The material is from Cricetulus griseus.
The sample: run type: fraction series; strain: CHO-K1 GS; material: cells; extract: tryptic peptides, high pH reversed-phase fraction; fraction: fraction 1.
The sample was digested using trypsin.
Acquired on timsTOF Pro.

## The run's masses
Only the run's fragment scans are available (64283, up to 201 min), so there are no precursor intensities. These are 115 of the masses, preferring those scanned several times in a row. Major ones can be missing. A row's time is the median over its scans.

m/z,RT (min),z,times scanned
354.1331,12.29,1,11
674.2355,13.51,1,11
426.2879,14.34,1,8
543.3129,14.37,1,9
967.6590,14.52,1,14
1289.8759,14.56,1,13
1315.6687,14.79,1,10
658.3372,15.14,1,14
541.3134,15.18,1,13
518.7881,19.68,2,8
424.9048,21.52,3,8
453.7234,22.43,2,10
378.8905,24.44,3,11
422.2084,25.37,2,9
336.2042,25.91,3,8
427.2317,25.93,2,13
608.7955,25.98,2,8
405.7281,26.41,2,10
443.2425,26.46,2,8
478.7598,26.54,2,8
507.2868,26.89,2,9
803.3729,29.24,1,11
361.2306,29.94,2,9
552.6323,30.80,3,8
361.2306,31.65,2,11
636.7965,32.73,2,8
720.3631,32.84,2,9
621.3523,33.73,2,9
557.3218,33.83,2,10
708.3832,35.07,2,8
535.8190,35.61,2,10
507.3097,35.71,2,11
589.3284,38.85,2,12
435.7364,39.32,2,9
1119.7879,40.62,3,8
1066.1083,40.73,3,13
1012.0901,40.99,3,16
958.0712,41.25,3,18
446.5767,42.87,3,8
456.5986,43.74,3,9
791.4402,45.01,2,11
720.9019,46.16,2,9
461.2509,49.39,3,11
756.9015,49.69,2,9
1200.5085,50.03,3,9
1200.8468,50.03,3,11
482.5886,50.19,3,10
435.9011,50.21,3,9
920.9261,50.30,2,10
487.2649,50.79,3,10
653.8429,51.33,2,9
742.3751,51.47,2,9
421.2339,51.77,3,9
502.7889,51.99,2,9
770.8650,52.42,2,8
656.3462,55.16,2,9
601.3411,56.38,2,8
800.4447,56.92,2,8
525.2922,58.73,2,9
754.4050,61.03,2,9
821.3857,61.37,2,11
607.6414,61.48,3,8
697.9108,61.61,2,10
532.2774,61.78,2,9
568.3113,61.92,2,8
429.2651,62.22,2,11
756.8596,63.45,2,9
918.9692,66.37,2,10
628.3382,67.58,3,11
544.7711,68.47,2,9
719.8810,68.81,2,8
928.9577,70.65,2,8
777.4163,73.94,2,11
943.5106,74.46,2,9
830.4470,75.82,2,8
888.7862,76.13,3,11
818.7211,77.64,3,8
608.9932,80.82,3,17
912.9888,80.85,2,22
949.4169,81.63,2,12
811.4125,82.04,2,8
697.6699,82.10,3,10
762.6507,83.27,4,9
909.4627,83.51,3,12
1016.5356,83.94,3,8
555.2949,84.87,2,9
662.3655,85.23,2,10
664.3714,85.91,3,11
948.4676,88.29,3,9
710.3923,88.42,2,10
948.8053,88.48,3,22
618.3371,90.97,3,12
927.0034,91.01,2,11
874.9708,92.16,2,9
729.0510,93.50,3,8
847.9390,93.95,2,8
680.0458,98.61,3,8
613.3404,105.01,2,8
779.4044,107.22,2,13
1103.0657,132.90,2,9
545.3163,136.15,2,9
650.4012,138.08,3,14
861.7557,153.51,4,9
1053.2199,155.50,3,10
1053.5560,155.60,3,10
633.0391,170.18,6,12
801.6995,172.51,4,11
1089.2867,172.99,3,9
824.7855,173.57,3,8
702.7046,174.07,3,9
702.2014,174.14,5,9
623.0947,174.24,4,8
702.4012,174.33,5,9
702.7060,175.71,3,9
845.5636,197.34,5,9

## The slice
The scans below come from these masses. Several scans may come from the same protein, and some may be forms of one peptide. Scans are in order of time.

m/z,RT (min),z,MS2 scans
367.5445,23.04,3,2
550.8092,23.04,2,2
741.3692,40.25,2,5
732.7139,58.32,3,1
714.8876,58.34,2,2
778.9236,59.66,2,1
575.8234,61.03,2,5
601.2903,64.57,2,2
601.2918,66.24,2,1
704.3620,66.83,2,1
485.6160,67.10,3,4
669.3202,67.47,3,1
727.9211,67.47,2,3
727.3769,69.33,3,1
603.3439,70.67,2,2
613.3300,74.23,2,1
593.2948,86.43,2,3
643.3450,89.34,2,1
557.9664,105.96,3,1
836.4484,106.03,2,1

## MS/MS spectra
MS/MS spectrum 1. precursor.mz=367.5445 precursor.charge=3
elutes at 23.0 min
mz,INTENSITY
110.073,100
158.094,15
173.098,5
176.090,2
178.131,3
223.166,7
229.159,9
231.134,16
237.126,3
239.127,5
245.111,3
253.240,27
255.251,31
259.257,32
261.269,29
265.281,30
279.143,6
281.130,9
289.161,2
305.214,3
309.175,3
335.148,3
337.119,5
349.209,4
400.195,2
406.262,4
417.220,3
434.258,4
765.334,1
Candidates: {"[TMTpro]-ELHQGGR": 0.90}
Source protein: Lysosomal alpha-glucosidase (A0A8C2QK49)
Peak assignments: 110.073 (imm. H) | 158.094 (y1-NH3) | 289.161 (y3) | 305.214 (whole tag) | 400.195 (y4-NH3) | 406.262 (a1) | 417.220 (y4) | 434.258 (b1)

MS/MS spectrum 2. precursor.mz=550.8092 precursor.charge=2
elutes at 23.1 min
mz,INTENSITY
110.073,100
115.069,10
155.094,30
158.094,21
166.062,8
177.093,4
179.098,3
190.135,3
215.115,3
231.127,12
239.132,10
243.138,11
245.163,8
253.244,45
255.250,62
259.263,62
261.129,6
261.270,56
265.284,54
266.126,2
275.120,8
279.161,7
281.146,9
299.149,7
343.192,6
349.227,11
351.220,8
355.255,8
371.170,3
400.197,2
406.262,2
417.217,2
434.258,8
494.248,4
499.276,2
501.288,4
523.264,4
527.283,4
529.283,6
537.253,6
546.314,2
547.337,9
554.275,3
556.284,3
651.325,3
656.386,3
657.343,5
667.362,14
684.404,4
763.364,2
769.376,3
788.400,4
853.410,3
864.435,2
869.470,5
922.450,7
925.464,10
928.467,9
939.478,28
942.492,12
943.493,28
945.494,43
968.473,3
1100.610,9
Candidates: {"[TMTpro]-ELHQGGR": 0.95}
Source protein: Lysosomal alpha-glucosidase (A0A8C2QK49)
Peak assignments: 110.073 (imm. H) | 158.094 (y1-NH3) | 215.115 (y2-NH3) | 400.197 (y4-NH3) | 406.262 (a1) | 417.217 (y4) | 434.258 (b1) | 537.253 (y5-NH3) | 547.337 (b2) | 554.275 (y5) | 667.362 (y6) | 684.404 (b3) | 869.470 (b5) | 1100.610 (prec)

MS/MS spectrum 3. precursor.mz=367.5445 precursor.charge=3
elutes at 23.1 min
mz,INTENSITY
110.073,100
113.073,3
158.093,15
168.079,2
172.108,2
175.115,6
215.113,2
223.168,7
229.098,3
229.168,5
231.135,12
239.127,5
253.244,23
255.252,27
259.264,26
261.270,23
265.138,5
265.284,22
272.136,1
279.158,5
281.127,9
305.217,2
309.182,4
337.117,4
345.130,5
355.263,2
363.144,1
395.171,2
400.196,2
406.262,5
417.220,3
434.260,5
Candidates: {"[TMTpro]-ELHQGGR": 0.85}
Source protein: Lysosomal alpha-glucosidase (A0A8C2QK49)
Peak assignments: 110.073 (imm. H) | 158.093 (y1-NH3) | 215.113 (y2-NH3) | 272.136 (y3-NH3) | 305.217 (whole tag) | 400.196 (y4-NH3) | 406.262 (a1) | 417.220 (y4) | 434.260 (b1)

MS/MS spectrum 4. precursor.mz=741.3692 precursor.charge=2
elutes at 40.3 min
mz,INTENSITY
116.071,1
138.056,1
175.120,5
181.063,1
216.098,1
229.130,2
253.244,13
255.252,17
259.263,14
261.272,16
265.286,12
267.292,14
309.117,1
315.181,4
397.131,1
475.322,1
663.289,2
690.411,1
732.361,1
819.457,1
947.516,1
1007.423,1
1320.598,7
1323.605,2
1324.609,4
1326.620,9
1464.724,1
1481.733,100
Candidates: {"[TMTpro]-GISQEQC[Carbamidomethyl]EAR": 0.90}
Source protein: Lysosomal alpha-glucosidase (A0A8C2QK49)
Peak assignments: 175.120 (y1) | 229.130 (y2-NH3) | 475.322 (b2) | 663.289 (y5) | 690.411 (b4) | 732.361 (prec-H2O 2+) | 819.457 (b5) | 947.516 (b6) | 1007.423 (y8) | 1481.733 (prec)

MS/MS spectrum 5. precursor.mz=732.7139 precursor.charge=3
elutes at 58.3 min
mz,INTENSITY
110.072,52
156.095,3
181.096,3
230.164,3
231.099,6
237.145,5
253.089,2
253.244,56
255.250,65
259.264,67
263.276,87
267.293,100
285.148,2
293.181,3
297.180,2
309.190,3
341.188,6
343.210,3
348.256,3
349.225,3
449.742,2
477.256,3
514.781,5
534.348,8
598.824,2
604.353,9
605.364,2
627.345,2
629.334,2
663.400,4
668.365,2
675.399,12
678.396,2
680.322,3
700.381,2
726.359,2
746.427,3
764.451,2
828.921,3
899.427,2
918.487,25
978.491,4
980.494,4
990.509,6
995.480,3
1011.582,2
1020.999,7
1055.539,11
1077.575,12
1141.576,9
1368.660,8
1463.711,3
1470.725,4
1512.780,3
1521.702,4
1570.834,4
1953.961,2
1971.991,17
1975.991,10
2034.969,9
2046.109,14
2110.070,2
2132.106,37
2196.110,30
Candidates: {"[TMTpro]-AEVAAGDHPTDTEM[Oxidation]K[TMTpro]": 0.90}
Source protein: peptidylprolyl isomerase (A0A8C2MV34)
Peak assignments: 110.072 (imm. H) | 348.256 (a1) | 604.353 (b3) | 663.400 (y3-CH4SO) | 675.399 (b4) | 726.359 (b12-H2O 2+) | 746.427 (b5) | 918.487 (b7) | 1055.539 (b8) | 1077.575 (y7-CH4SO) | 1141.576 (y7) | 1368.660 (b11) | 1521.702 (y11)

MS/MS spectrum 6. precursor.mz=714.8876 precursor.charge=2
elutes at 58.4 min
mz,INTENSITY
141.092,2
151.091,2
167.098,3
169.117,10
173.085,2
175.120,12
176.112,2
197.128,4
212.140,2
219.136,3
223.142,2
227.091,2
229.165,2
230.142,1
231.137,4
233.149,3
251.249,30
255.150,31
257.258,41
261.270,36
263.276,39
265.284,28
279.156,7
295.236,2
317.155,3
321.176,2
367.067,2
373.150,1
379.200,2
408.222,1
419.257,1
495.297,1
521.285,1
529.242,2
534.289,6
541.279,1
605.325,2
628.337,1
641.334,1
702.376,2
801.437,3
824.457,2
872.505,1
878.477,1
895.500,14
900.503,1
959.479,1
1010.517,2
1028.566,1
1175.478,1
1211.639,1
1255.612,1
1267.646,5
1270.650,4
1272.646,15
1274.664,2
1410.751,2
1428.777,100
Candidates: {"[TMTpro]-NDAPVVQEPR": 0.99}
Source protein: Tyrosine-protein kinase transmembrane receptor ROR2 isoform X2 (Ror2, A0A9J7FSH5)
Peak assignments: 175.120 (y1) | 255.150 (y2-NH3) | 419.257 (b1) | 534.289 (b2) | 605.325 (b3) | 628.337 (y5) | 702.376 (b4) | 801.437 (b5) | 824.457 (y7) | 878.477 (y8-NH3) | 895.500 (y8) | 900.503 (b6) | 1010.517 (y9) | 1028.566 (b7) | 1428.777 (prec)

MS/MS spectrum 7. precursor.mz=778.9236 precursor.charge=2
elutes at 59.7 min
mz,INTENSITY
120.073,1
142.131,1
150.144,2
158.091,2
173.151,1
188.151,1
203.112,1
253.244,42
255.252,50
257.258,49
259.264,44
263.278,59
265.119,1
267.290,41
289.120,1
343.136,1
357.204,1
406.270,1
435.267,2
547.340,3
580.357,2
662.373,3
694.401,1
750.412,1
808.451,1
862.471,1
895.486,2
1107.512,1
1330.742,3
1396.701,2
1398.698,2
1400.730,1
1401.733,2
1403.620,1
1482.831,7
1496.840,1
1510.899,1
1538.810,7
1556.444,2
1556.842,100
Candidates: {"[TMTpro]-ELDSNNEK[TMTpro]": 0.70}
Source protein: peptidylprolyl isomerase (A0A8C2MV34), if the peptide is right
Peak assignments: 406.270 (a1) | 547.340 (b2) | 580.357 (y2) | 662.373 (b3) | 694.401 (y3) | 808.451 (y4) | 895.486 (y5) | 1556.842 (prec)

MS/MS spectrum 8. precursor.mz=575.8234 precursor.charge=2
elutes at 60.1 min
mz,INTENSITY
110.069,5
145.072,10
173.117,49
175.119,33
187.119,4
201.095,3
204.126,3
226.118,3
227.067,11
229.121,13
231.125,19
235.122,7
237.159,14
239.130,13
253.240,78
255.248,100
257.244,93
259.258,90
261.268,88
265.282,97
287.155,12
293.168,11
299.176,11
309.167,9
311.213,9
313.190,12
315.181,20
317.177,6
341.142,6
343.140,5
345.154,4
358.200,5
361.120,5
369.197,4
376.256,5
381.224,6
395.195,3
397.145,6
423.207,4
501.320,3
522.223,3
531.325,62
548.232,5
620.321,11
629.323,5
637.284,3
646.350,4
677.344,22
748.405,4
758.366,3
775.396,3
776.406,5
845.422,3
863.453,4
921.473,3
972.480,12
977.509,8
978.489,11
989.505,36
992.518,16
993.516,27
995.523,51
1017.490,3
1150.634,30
Candidates: {"[TMTpro]-AEDGVSLR": 0.90}
Source protein: Solute carrier family 12 member 1 (I79_013558, G3HRT6)
Peak assignments: 175.119 (y1) | 376.256 (b1) | 531.325 (y5) | 620.321 (b3) | 629.323 (y6-NH3) | 646.350 (y6) | 677.344 (b4) | 758.366 (y7-NH3) | 775.396 (y7) | 776.406 (b5) | 845.422 (b6-H2O) | 863.453 (b6) | 1150.634 (prec)

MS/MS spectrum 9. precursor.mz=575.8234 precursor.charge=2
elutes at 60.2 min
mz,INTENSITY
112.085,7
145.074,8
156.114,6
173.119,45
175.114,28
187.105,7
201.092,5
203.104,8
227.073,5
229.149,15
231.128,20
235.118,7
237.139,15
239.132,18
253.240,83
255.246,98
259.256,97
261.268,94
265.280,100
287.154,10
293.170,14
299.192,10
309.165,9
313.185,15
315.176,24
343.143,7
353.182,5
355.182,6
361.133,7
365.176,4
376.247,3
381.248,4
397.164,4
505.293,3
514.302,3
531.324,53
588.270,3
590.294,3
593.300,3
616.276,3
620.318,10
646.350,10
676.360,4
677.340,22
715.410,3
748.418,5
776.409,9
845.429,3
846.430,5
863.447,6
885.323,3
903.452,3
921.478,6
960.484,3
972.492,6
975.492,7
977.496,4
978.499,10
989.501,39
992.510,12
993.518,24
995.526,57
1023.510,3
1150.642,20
The same precursor as scan 8 and at about the same time. Shared peaks include that scan's b1, b3, b4, b5, b6, y5 and y6.
Candidates: {"[TMTpro]-AEDGVSLR": 0.90}
Source protein: Solute carrier family 12 member 1 (I79_013558, G3HRT6)
Peak assignments: 112.085 (imm. R-NH3) | 376.247 (b1) | 505.293 (b2) | 514.302 (y5-NH3) | 531.324 (y5) | 620.318 (b3) | 646.350 (y6) | 677.340 (b4) | 748.418 (a5) | 776.409 (b5) | 845.429 (b6-H2O) | 863.447 (b6) | 1150.642 (prec)

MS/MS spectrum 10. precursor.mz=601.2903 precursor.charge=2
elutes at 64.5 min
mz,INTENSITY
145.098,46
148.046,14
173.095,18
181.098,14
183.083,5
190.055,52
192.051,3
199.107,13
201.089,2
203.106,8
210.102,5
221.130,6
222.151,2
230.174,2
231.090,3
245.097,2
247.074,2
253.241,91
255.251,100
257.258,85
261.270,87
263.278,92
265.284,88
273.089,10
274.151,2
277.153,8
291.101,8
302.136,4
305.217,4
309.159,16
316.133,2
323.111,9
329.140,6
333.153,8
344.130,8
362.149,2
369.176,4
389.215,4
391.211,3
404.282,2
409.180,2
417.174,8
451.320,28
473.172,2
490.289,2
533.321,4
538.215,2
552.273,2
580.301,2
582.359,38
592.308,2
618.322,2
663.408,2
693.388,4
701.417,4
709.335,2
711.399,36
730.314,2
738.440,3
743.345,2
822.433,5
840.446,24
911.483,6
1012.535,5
Candidates: {"[Acetyl]-M[Oxidation]TAEEMK[TMTpro]": 0.99}
Source protein: peptidylprolyl isomerase (A0A8C2MV34)
Peak assignments: 190.055 (b1) | 273.089 (b2-H2O) | 291.101 (b2) | 302.136 (int(TAE)) | 305.217 (whole tag) | 344.130 (b3-H2O) | 451.320 (y1) | 473.172 (b4-H2O) | 582.359 (y2) | 693.388 (y3-H2O) | 711.399 (y3) | 822.433 (y4-H2O) | 840.446 (y4) | 911.483 (y5) | 1012.535 (y6)

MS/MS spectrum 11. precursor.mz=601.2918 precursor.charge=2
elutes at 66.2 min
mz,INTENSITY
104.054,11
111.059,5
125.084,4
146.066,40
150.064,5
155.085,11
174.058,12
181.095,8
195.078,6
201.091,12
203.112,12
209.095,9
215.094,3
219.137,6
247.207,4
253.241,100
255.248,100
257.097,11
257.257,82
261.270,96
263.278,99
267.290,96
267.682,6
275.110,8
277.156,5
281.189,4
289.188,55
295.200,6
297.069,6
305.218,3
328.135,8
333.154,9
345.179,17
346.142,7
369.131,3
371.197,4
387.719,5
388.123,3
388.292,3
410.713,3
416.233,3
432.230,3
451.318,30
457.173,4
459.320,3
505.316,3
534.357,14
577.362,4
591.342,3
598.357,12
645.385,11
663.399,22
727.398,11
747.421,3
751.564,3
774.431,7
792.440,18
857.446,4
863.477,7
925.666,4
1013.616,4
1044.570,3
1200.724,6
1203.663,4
Candidates: {"[Acetyl]-MTAEEM[Oxidation]K[TMTpro]": 0.90}
Source protein: peptidylprolyl isomerase (A0A8C2MV34)
Peak assignments: 104.054 (imm. M) | 146.066 (a1) | 174.058 (b1) | 257.097 (b2-H2O) | 275.110 (b2) | 328.135 (b3-H2O) | 346.142 (b3) | 451.318 (y1) | 457.173 (b4-H2O) | 534.357 (y2-CH4SO) | 598.357 (y2) | 663.399 (y3-CH4SO) | 727.398 (y3) | 792.440 (y4-CH4SO) | 863.477 (y5-CH4SO)

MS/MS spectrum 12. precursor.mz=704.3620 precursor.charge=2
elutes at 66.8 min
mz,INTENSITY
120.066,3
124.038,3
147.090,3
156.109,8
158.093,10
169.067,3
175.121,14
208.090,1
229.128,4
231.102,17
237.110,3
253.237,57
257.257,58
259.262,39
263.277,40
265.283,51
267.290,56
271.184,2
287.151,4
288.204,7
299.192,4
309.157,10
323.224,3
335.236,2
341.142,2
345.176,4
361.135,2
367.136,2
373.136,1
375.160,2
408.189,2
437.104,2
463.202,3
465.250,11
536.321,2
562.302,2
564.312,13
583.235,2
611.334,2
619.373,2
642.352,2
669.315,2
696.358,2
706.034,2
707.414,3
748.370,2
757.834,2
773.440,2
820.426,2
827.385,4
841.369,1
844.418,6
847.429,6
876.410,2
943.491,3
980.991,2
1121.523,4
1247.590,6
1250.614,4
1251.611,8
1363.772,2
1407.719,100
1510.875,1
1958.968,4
Candidates: {"[TMTpro]-C[Carbamidomethyl]VPGETGDLR": 0.70}
Source protein: tRNA-specific adenosine deaminase 1 (Adat1, A0A9J7K3V2), if the peptide is right
Peak assignments: 158.093 (y1-NH3) | 175.121 (y1) | 288.204 (y2) | 465.250 (b1) | 536.321 (a2) | 564.312 (b2) | 827.385 (y8-NH3) | 844.418 (y8) | 847.429 (b5) | 943.491 (y9) | 1407.719 (prec)

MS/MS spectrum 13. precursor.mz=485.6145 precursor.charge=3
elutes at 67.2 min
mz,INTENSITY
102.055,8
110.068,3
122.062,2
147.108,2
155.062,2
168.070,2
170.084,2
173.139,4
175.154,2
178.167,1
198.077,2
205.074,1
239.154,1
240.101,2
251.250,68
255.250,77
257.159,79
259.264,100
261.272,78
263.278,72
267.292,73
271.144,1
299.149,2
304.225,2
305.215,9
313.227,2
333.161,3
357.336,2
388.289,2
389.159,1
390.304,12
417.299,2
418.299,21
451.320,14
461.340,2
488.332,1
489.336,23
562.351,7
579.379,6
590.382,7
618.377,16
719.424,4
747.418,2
Candidates: {"[TMTpro]-LAEEEQK[TMTpro]": 0.99}
Source protein: peptidylprolyl isomerase (A0A8C2MV34)
Peak assignments: 102.055 (imm. E) | 305.215 (whole tag) | 390.304 (a1) | 418.299 (b1) | 451.320 (y1) | 461.340 (a2) | 489.336 (b2) | 562.351 (y2-NH3) | 579.379 (y2) | 590.382 (a3) | 618.377 (b3) | 719.424 (a4) | 747.418 (b4)

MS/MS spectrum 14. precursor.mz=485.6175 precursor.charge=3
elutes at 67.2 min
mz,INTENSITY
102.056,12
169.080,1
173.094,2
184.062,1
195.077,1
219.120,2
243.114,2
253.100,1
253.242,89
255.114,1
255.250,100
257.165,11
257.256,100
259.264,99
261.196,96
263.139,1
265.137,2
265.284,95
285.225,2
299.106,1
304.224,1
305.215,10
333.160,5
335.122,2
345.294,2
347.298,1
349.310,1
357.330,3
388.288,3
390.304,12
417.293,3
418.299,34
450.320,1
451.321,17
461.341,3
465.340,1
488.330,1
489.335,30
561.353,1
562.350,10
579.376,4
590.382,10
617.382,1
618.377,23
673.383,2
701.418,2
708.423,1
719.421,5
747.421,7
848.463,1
The same precursor as scan 13 and at about the same time. The peaks in common include that scan's b1, b2, b3, b4, y1 and y2.
Candidates: {"[TMTpro]-LAEEEQK[TMTpro]": 0.99}
Source protein: peptidylprolyl isomerase (A0A8C2MV34)
Peak assignments: 102.056 (imm. E) | 305.215 (whole tag) | 390.304 (a1) | 418.299 (b1) | 451.321 (y1) | 461.341 (a2) | 489.335 (b2) | 562.350 (y2-NH3) | 579.376 (y2) | 590.382 (a3) | 618.377 (b3) | 708.423 (y3) | 719.421 (a4) | 747.421 (b4)

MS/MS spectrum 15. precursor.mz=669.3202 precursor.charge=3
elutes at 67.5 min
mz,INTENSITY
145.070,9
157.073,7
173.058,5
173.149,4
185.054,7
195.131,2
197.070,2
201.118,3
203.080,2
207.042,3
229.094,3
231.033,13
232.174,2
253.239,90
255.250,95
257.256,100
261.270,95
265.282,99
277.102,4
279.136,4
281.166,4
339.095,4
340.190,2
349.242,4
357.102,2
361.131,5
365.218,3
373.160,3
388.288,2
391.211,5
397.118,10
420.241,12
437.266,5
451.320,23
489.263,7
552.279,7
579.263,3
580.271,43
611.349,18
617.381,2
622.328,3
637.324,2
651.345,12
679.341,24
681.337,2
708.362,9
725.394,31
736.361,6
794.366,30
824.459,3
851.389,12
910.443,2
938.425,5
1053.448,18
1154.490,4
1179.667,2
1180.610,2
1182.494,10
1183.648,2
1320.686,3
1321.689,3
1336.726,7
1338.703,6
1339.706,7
Candidates: {"[TMTpro]-DC[Carbamidomethyl]VDGSDEVNC[Carbamidomethyl]K[TMTpro]": 0.99}
Source protein: Very low-density lipoprotein receptor (LOC100767645, A0A8C2M292)
Peak assignments: 420.241 (b1) | 451.320 (y1) | 552.279 (a2) | 580.271 (b2) | 611.349 (y2) | 651.345 (a3) | 679.341 (b3) | 708.362 (y3-NH3) | 725.394 (y3) | 794.366 (b4) | 824.459 (y4) | 851.389 (b5) | 938.425 (b6) | 1053.448 (b7) | 1154.490 (a8) | 1182.494 (b8)

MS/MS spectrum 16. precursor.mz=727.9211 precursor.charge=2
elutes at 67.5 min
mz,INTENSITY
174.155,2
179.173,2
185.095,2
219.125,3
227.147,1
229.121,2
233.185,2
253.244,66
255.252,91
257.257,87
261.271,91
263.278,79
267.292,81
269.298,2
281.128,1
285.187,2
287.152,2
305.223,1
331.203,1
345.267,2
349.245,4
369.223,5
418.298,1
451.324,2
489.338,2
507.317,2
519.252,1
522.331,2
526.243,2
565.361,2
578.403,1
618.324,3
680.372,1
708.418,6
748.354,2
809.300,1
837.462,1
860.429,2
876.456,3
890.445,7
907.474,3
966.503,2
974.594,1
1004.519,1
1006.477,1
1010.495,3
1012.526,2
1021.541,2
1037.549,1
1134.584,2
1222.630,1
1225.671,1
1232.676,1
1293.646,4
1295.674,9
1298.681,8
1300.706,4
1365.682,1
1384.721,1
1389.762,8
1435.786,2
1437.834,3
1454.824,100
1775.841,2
Same neutral mass as scan 14, at another charge and at about the same time. Shared peaks include that scan's b1, b2, y1 and y3.
Candidates: {"[TMTpro]-LAEEEQK[TMTpro]": 0.90}
Source protein: peptidylprolyl isomerase (A0A8C2MV34)
Peak assignments: 418.298 (b1) | 451.324 (y1) | 489.338 (b2) | 708.418 (y3) | 837.462 (y4) | 876.456 (b5) | 966.503 (y5) | 1004.519 (b6) | 1037.549 (y6) | 1454.824 (prec)

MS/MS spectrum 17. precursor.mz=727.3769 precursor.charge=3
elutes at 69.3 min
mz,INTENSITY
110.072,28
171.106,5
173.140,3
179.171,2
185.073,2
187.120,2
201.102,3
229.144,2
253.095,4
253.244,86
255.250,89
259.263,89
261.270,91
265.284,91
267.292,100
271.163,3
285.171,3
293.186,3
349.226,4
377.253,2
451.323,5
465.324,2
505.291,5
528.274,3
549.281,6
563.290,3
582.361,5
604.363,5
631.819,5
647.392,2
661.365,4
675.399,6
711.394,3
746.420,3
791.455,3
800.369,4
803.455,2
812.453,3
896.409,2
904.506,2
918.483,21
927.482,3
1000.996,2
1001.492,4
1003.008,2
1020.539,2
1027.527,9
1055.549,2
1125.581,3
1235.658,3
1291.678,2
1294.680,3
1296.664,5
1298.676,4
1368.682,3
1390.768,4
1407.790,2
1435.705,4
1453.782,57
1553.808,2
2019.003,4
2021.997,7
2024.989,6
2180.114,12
Compared with scan 5, this peptide measures about 16.01 Da lighter. Shared peaks include that scan's b3, b4, b7, b8 and b11. Shifted by that mass: scan 5's y7 to 1125.581.
Candidates: {"[TMTpro]-AEVAAGDHPTDTEMK[TMTpro]": 0.90}
Source protein: peptidylprolyl isomerase (A0A8C2MV34)
Peak assignments: 110.072 (imm. H) | 451.323 (y1) | 505.291 (b2) | 528.274 (b8 2+) | 563.290 (y7 2+) | 582.361 (y2) | 604.363 (b3) | 631.819 (y8 2+) | 675.399 (b4) | 711.394 (y3) | 803.455 (b6) | 812.453 (y4) | 918.483 (b7) | 927.482 (y5) | 1055.549 (b8) | 1125.581 (y7) | 1235.658 (b10-H2O) | 1368.682 (b11) | 2180.114 (prec)

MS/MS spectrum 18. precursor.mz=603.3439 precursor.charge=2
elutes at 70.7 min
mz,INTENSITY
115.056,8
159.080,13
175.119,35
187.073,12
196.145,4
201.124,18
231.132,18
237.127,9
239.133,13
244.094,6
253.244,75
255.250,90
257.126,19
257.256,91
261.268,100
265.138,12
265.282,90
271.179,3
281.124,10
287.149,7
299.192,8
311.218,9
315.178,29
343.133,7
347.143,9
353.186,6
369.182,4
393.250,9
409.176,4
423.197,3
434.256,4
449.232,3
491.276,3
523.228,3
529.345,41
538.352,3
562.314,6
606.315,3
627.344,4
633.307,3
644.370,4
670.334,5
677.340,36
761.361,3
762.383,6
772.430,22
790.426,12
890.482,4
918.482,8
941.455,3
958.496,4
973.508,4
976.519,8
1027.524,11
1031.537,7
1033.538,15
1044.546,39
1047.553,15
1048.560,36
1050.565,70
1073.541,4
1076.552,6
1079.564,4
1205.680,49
Candidates: {"[TMTpro]-EGADLQLR": 0.99}
Source protein: Lysosomal alpha-glucosidase (A0A8C2QK49)
Peak assignments: 175.119 (y1) | 271.179 (y2-NH3) | 434.256 (b1) | 491.276 (b2) | 529.345 (y4) | 562.314 (b3) | 627.344 (y5-NH3) | 644.370 (y5) | 677.340 (b4) | 772.430 (y7) | 790.426 (b5) | 890.482 (a6) | 918.482 (b6) | 1205.680 (prec)

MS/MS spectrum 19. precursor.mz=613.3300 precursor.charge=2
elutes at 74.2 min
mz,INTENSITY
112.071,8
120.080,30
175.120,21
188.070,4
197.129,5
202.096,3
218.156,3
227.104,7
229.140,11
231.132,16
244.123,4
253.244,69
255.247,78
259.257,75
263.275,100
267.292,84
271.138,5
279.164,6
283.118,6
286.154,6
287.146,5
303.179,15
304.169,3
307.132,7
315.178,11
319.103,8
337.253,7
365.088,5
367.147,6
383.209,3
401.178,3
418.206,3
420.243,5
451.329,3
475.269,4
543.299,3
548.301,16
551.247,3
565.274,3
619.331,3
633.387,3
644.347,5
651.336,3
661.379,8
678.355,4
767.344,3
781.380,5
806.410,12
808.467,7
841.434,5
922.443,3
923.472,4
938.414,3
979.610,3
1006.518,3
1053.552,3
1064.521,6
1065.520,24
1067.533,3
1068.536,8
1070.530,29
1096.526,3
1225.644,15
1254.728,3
Candidates: {"[TMTpro]-DQLFDQR": 0.99}
Source protein: peptidylprolyl isomerase (A0A8C2MV34)
Peak assignments: 120.080 (imm. F) | 175.120 (y1) | 286.154 (y2-NH3) | 303.179 (y2) | 401.178 (y3-NH3) | 418.206 (y3) | 420.243 (b1) | 548.301 (b2) | 565.274 (y4) | 633.387 (a3) | 644.347 (b3-NH3) | 661.379 (b3) | 678.355 (y5) | 806.410 (y6) | 808.467 (b4) | 923.472 (b5) | 1225.644 (prec)

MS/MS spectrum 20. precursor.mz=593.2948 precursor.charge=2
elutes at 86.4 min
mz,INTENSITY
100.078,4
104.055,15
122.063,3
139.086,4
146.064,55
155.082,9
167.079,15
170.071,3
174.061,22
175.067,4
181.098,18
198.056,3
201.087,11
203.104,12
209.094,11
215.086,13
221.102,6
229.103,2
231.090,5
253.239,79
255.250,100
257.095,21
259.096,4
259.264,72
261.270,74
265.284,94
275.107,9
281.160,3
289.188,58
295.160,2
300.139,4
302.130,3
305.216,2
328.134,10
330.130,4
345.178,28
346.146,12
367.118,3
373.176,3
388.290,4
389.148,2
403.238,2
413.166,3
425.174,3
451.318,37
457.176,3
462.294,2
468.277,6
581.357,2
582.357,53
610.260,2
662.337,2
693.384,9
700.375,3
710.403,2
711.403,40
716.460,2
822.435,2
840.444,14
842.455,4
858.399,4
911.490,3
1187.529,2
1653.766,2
Relative to scan 10, this peptide measures about 15.99 Da lighter. Recurring here: that scan's y1, y2, y3, y4 and y5. Shifted by that mass: that scan's b1 to 174.061, b2 to 275.107.
Candidates: {"[Acetyl]-MTAEEMK[TMTpro]": 0.99}
Source protein: peptidylprolyl isomerase (A0A8C2MV34)
Peak assignments: 104.055 (imm. M) | 146.064 (a1) | 174.061 (b1) | 257.095 (b2-H2O) | 275.107 (b2) | 305.216 (whole tag) | 328.134 (b3-H2O) | 330.130 (int(AEE)) | 346.146 (b3) | 451.318 (y1) | 457.176 (b4-H2O) | 582.357 (y2) | 693.384 (y3-H2O) | 711.403 (y3) | 822.435 (y4-H2O) | 840.444 (y4) | 911.490 (y5)

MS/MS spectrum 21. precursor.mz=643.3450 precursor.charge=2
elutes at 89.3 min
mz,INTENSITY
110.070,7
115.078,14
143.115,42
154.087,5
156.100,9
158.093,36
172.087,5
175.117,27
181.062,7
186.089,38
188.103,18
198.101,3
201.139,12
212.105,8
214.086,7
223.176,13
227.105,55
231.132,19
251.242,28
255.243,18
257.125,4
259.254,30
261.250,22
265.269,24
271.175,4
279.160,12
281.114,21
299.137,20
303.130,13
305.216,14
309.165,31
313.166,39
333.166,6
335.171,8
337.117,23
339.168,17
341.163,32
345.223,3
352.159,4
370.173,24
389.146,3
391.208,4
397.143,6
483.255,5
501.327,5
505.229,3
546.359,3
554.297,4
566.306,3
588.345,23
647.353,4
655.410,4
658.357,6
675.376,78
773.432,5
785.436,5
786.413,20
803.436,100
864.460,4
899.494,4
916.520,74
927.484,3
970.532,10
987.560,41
Candidates: {"[Acetyl]-AGQALQSSGVGLR": 0.99}
Source protein: Phosphatidate cytidylyltransferase, mitochondrial (Tamm41, G3HVG5)
Peak assignments: 158.093 (y1-NH3) | 175.117 (y1) | 186.089 (int(GQ)) | 257.125 (int(GQA)) | 271.175 (y2-NH3) | 299.137 (b3) | 303.130 (int(QSS)) | 345.223 (y3) | 352.159 (b4-H2O) | 370.173 (b4) | 483.255 (b5) | 588.345 (y6) | 658.357 (y7-NH3) | 675.376 (y7) | 785.436 (y8-H2O) | 786.413 (y8-NH3) | 803.436 (y8) | 899.494 (y9-NH3) | 916.520 (y9) | 970.532 (y10-NH3) | 987.560 (y10)

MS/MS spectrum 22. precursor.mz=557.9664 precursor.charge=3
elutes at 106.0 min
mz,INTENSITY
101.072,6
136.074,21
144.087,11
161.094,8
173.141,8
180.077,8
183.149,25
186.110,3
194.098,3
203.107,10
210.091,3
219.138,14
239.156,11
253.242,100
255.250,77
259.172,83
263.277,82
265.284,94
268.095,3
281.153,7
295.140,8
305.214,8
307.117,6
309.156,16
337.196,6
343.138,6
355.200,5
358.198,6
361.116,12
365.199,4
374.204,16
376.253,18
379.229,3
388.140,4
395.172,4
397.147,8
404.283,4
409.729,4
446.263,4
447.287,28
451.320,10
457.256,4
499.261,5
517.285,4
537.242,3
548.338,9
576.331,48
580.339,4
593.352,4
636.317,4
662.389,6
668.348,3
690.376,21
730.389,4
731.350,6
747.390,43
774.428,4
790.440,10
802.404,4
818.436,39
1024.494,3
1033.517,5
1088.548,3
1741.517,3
Candidates: {"[TMTpro]-AAENGAQSAPLPLE": 0.99}
Source protein: peptidylprolyl isomerase (A0A8C2MV34)
Peak assignments: 101.072 (imm. Q) | 305.214 (whole tag) | 358.198 (y3) | 376.253 (b1) | 447.287 (b2) | 548.338 (a3) | 576.331 (b3) | 690.376 (b4) | 747.390 (b5) | 790.440 (a6) | 818.436 (b6) | 1033.517 (b8)

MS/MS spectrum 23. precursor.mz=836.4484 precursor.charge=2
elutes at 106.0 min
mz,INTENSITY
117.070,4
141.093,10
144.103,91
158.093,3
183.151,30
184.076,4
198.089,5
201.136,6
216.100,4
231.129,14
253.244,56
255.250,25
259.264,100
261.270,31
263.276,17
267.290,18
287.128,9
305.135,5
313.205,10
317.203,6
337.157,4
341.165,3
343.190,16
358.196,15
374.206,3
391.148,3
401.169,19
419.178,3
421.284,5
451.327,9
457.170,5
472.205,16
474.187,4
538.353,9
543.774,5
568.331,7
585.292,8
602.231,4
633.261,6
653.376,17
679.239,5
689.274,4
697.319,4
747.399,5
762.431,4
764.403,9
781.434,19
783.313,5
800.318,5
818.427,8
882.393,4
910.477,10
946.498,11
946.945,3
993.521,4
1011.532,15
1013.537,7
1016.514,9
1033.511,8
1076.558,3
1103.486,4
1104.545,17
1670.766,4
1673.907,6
The same neutral mass as scan 22, at another charge and at about the same time. Shared peaks include that scan's b5, b6, b8 and y3.
Candidates: {"[TMTpro]-AAENGAQSAPLPLE": 0.60}
Source protein: peptidylprolyl isomerase (A0A8C2MV34), if the peptide is right
Peak assignments: 358.196 (y3) | 568.331 (y5) | 747.399 (b5) | 818.427 (b6) | 946.498 (b7) | 1016.514 (b8-NH3) | 1033.511 (b8) | 1076.558 (a9) | 1104.545 (b9)

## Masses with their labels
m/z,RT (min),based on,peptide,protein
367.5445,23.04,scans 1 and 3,[TMTpro]-ELHQGGR,Lysosomal alpha-glucosidase (A0A8C2QK49)
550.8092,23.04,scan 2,[TMTpro]-ELHQGGR,Lysosomal alpha-glucosidase (A0A8C2QK49)
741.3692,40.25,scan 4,[TMTpro]-GISQEQC[Carbamidomethyl]EAR,Lysosomal alpha-glucosidase (A0A8C2QK49)
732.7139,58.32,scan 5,[TMTpro]-AEVAAGDHPTDTEM[Oxidation]K[TMTpro],peptidylprolyl isomerase (A0A8C2MV34)
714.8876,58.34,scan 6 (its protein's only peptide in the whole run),[TMTpro]-NDAPVVQEPR,Ror2 (rests on one peptide)
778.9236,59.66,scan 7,[TMTpro]-ELDSNNEK[TMTpro] (uncertain),"peptidylprolyl isomerase (A0A8C2MV34), if the peptide is right"
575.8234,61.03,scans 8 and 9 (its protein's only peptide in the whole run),[TMTpro]-AEDGVSLR,Solute carrier family 12 member 1 (G3HRT6) (rests on one peptide)
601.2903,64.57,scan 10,[Acetyl]-M[Oxidation]TAEEMK[TMTpro],peptidylprolyl isomerase (A0A8C2MV34)
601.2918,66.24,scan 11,[Acetyl]-MTAEEM[Oxidation]K[TMTpro],peptidylprolyl isomerase (A0A8C2MV34)
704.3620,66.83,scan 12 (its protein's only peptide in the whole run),[TMTpro]-C[Carbamidomethyl]VPGETGDLR (uncertain),"Adat1, if the peptide is right (rests on one peptide)"
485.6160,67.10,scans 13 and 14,[TMTpro]-LAEEEQK[TMTpro],peptidylprolyl isomerase (A0A8C2MV34)
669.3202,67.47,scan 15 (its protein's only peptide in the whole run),[TMTpro]-DC[Carbamidomethyl]VDGSDEVNC[Carbamidomethyl]K[TMTpro],Very low-density lipoprotein receptor (A0A8C2M292) (rests on one peptide)
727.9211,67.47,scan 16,[TMTpro]-LAEEEQK[TMTpro],peptidylprolyl isomerase (A0A8C2MV34)
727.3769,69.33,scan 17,[TMTpro]-AEVAAGDHPTDTEMK[TMTpro],peptidylprolyl isomerase (A0A8C2MV34)
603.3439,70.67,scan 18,[TMTpro]-EGADLQLR,Lysosomal alpha-glucosidase (A0A8C2QK49)
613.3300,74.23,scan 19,[TMTpro]-DQLFDQR,peptidylprolyl isomerase (A0A8C2MV34)
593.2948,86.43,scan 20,[Acetyl]-MTAEEMK[TMTpro],peptidylprolyl isomerase (A0A8C2MV34)
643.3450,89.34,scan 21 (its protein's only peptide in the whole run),[Acetyl]-AGQALQSSGVGLR,Tamm41 (rests on one peptide)
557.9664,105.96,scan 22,[TMTpro]-AAENGAQSAPLPLE,peptidylprolyl isomerase (A0A8C2MV34)
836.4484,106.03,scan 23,[TMTpro]-AAENGAQSAPLPLE (uncertain),"peptidylprolyl isomerase (A0A8C2MV34), if the peptide is right"

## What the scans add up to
- Scans 1, 2, 3, 4 and 18: 3 peptides of Lysosomal alpha-glucosidase (A0A8C2QK49). These scans cover residues 97-106, 426-432 and 894-901 of its 951 residues.
- Scans 5, 10, 11, 13, 14, 16, 17, 19, 20 and 22: 5 peptides of peptidylprolyl isomerase (A0A8C2MV34). These scans cover residues 1-21, 180-186, 418-424 and 427-441 of its 458 residues. Scans 7 and 23 may belong here too.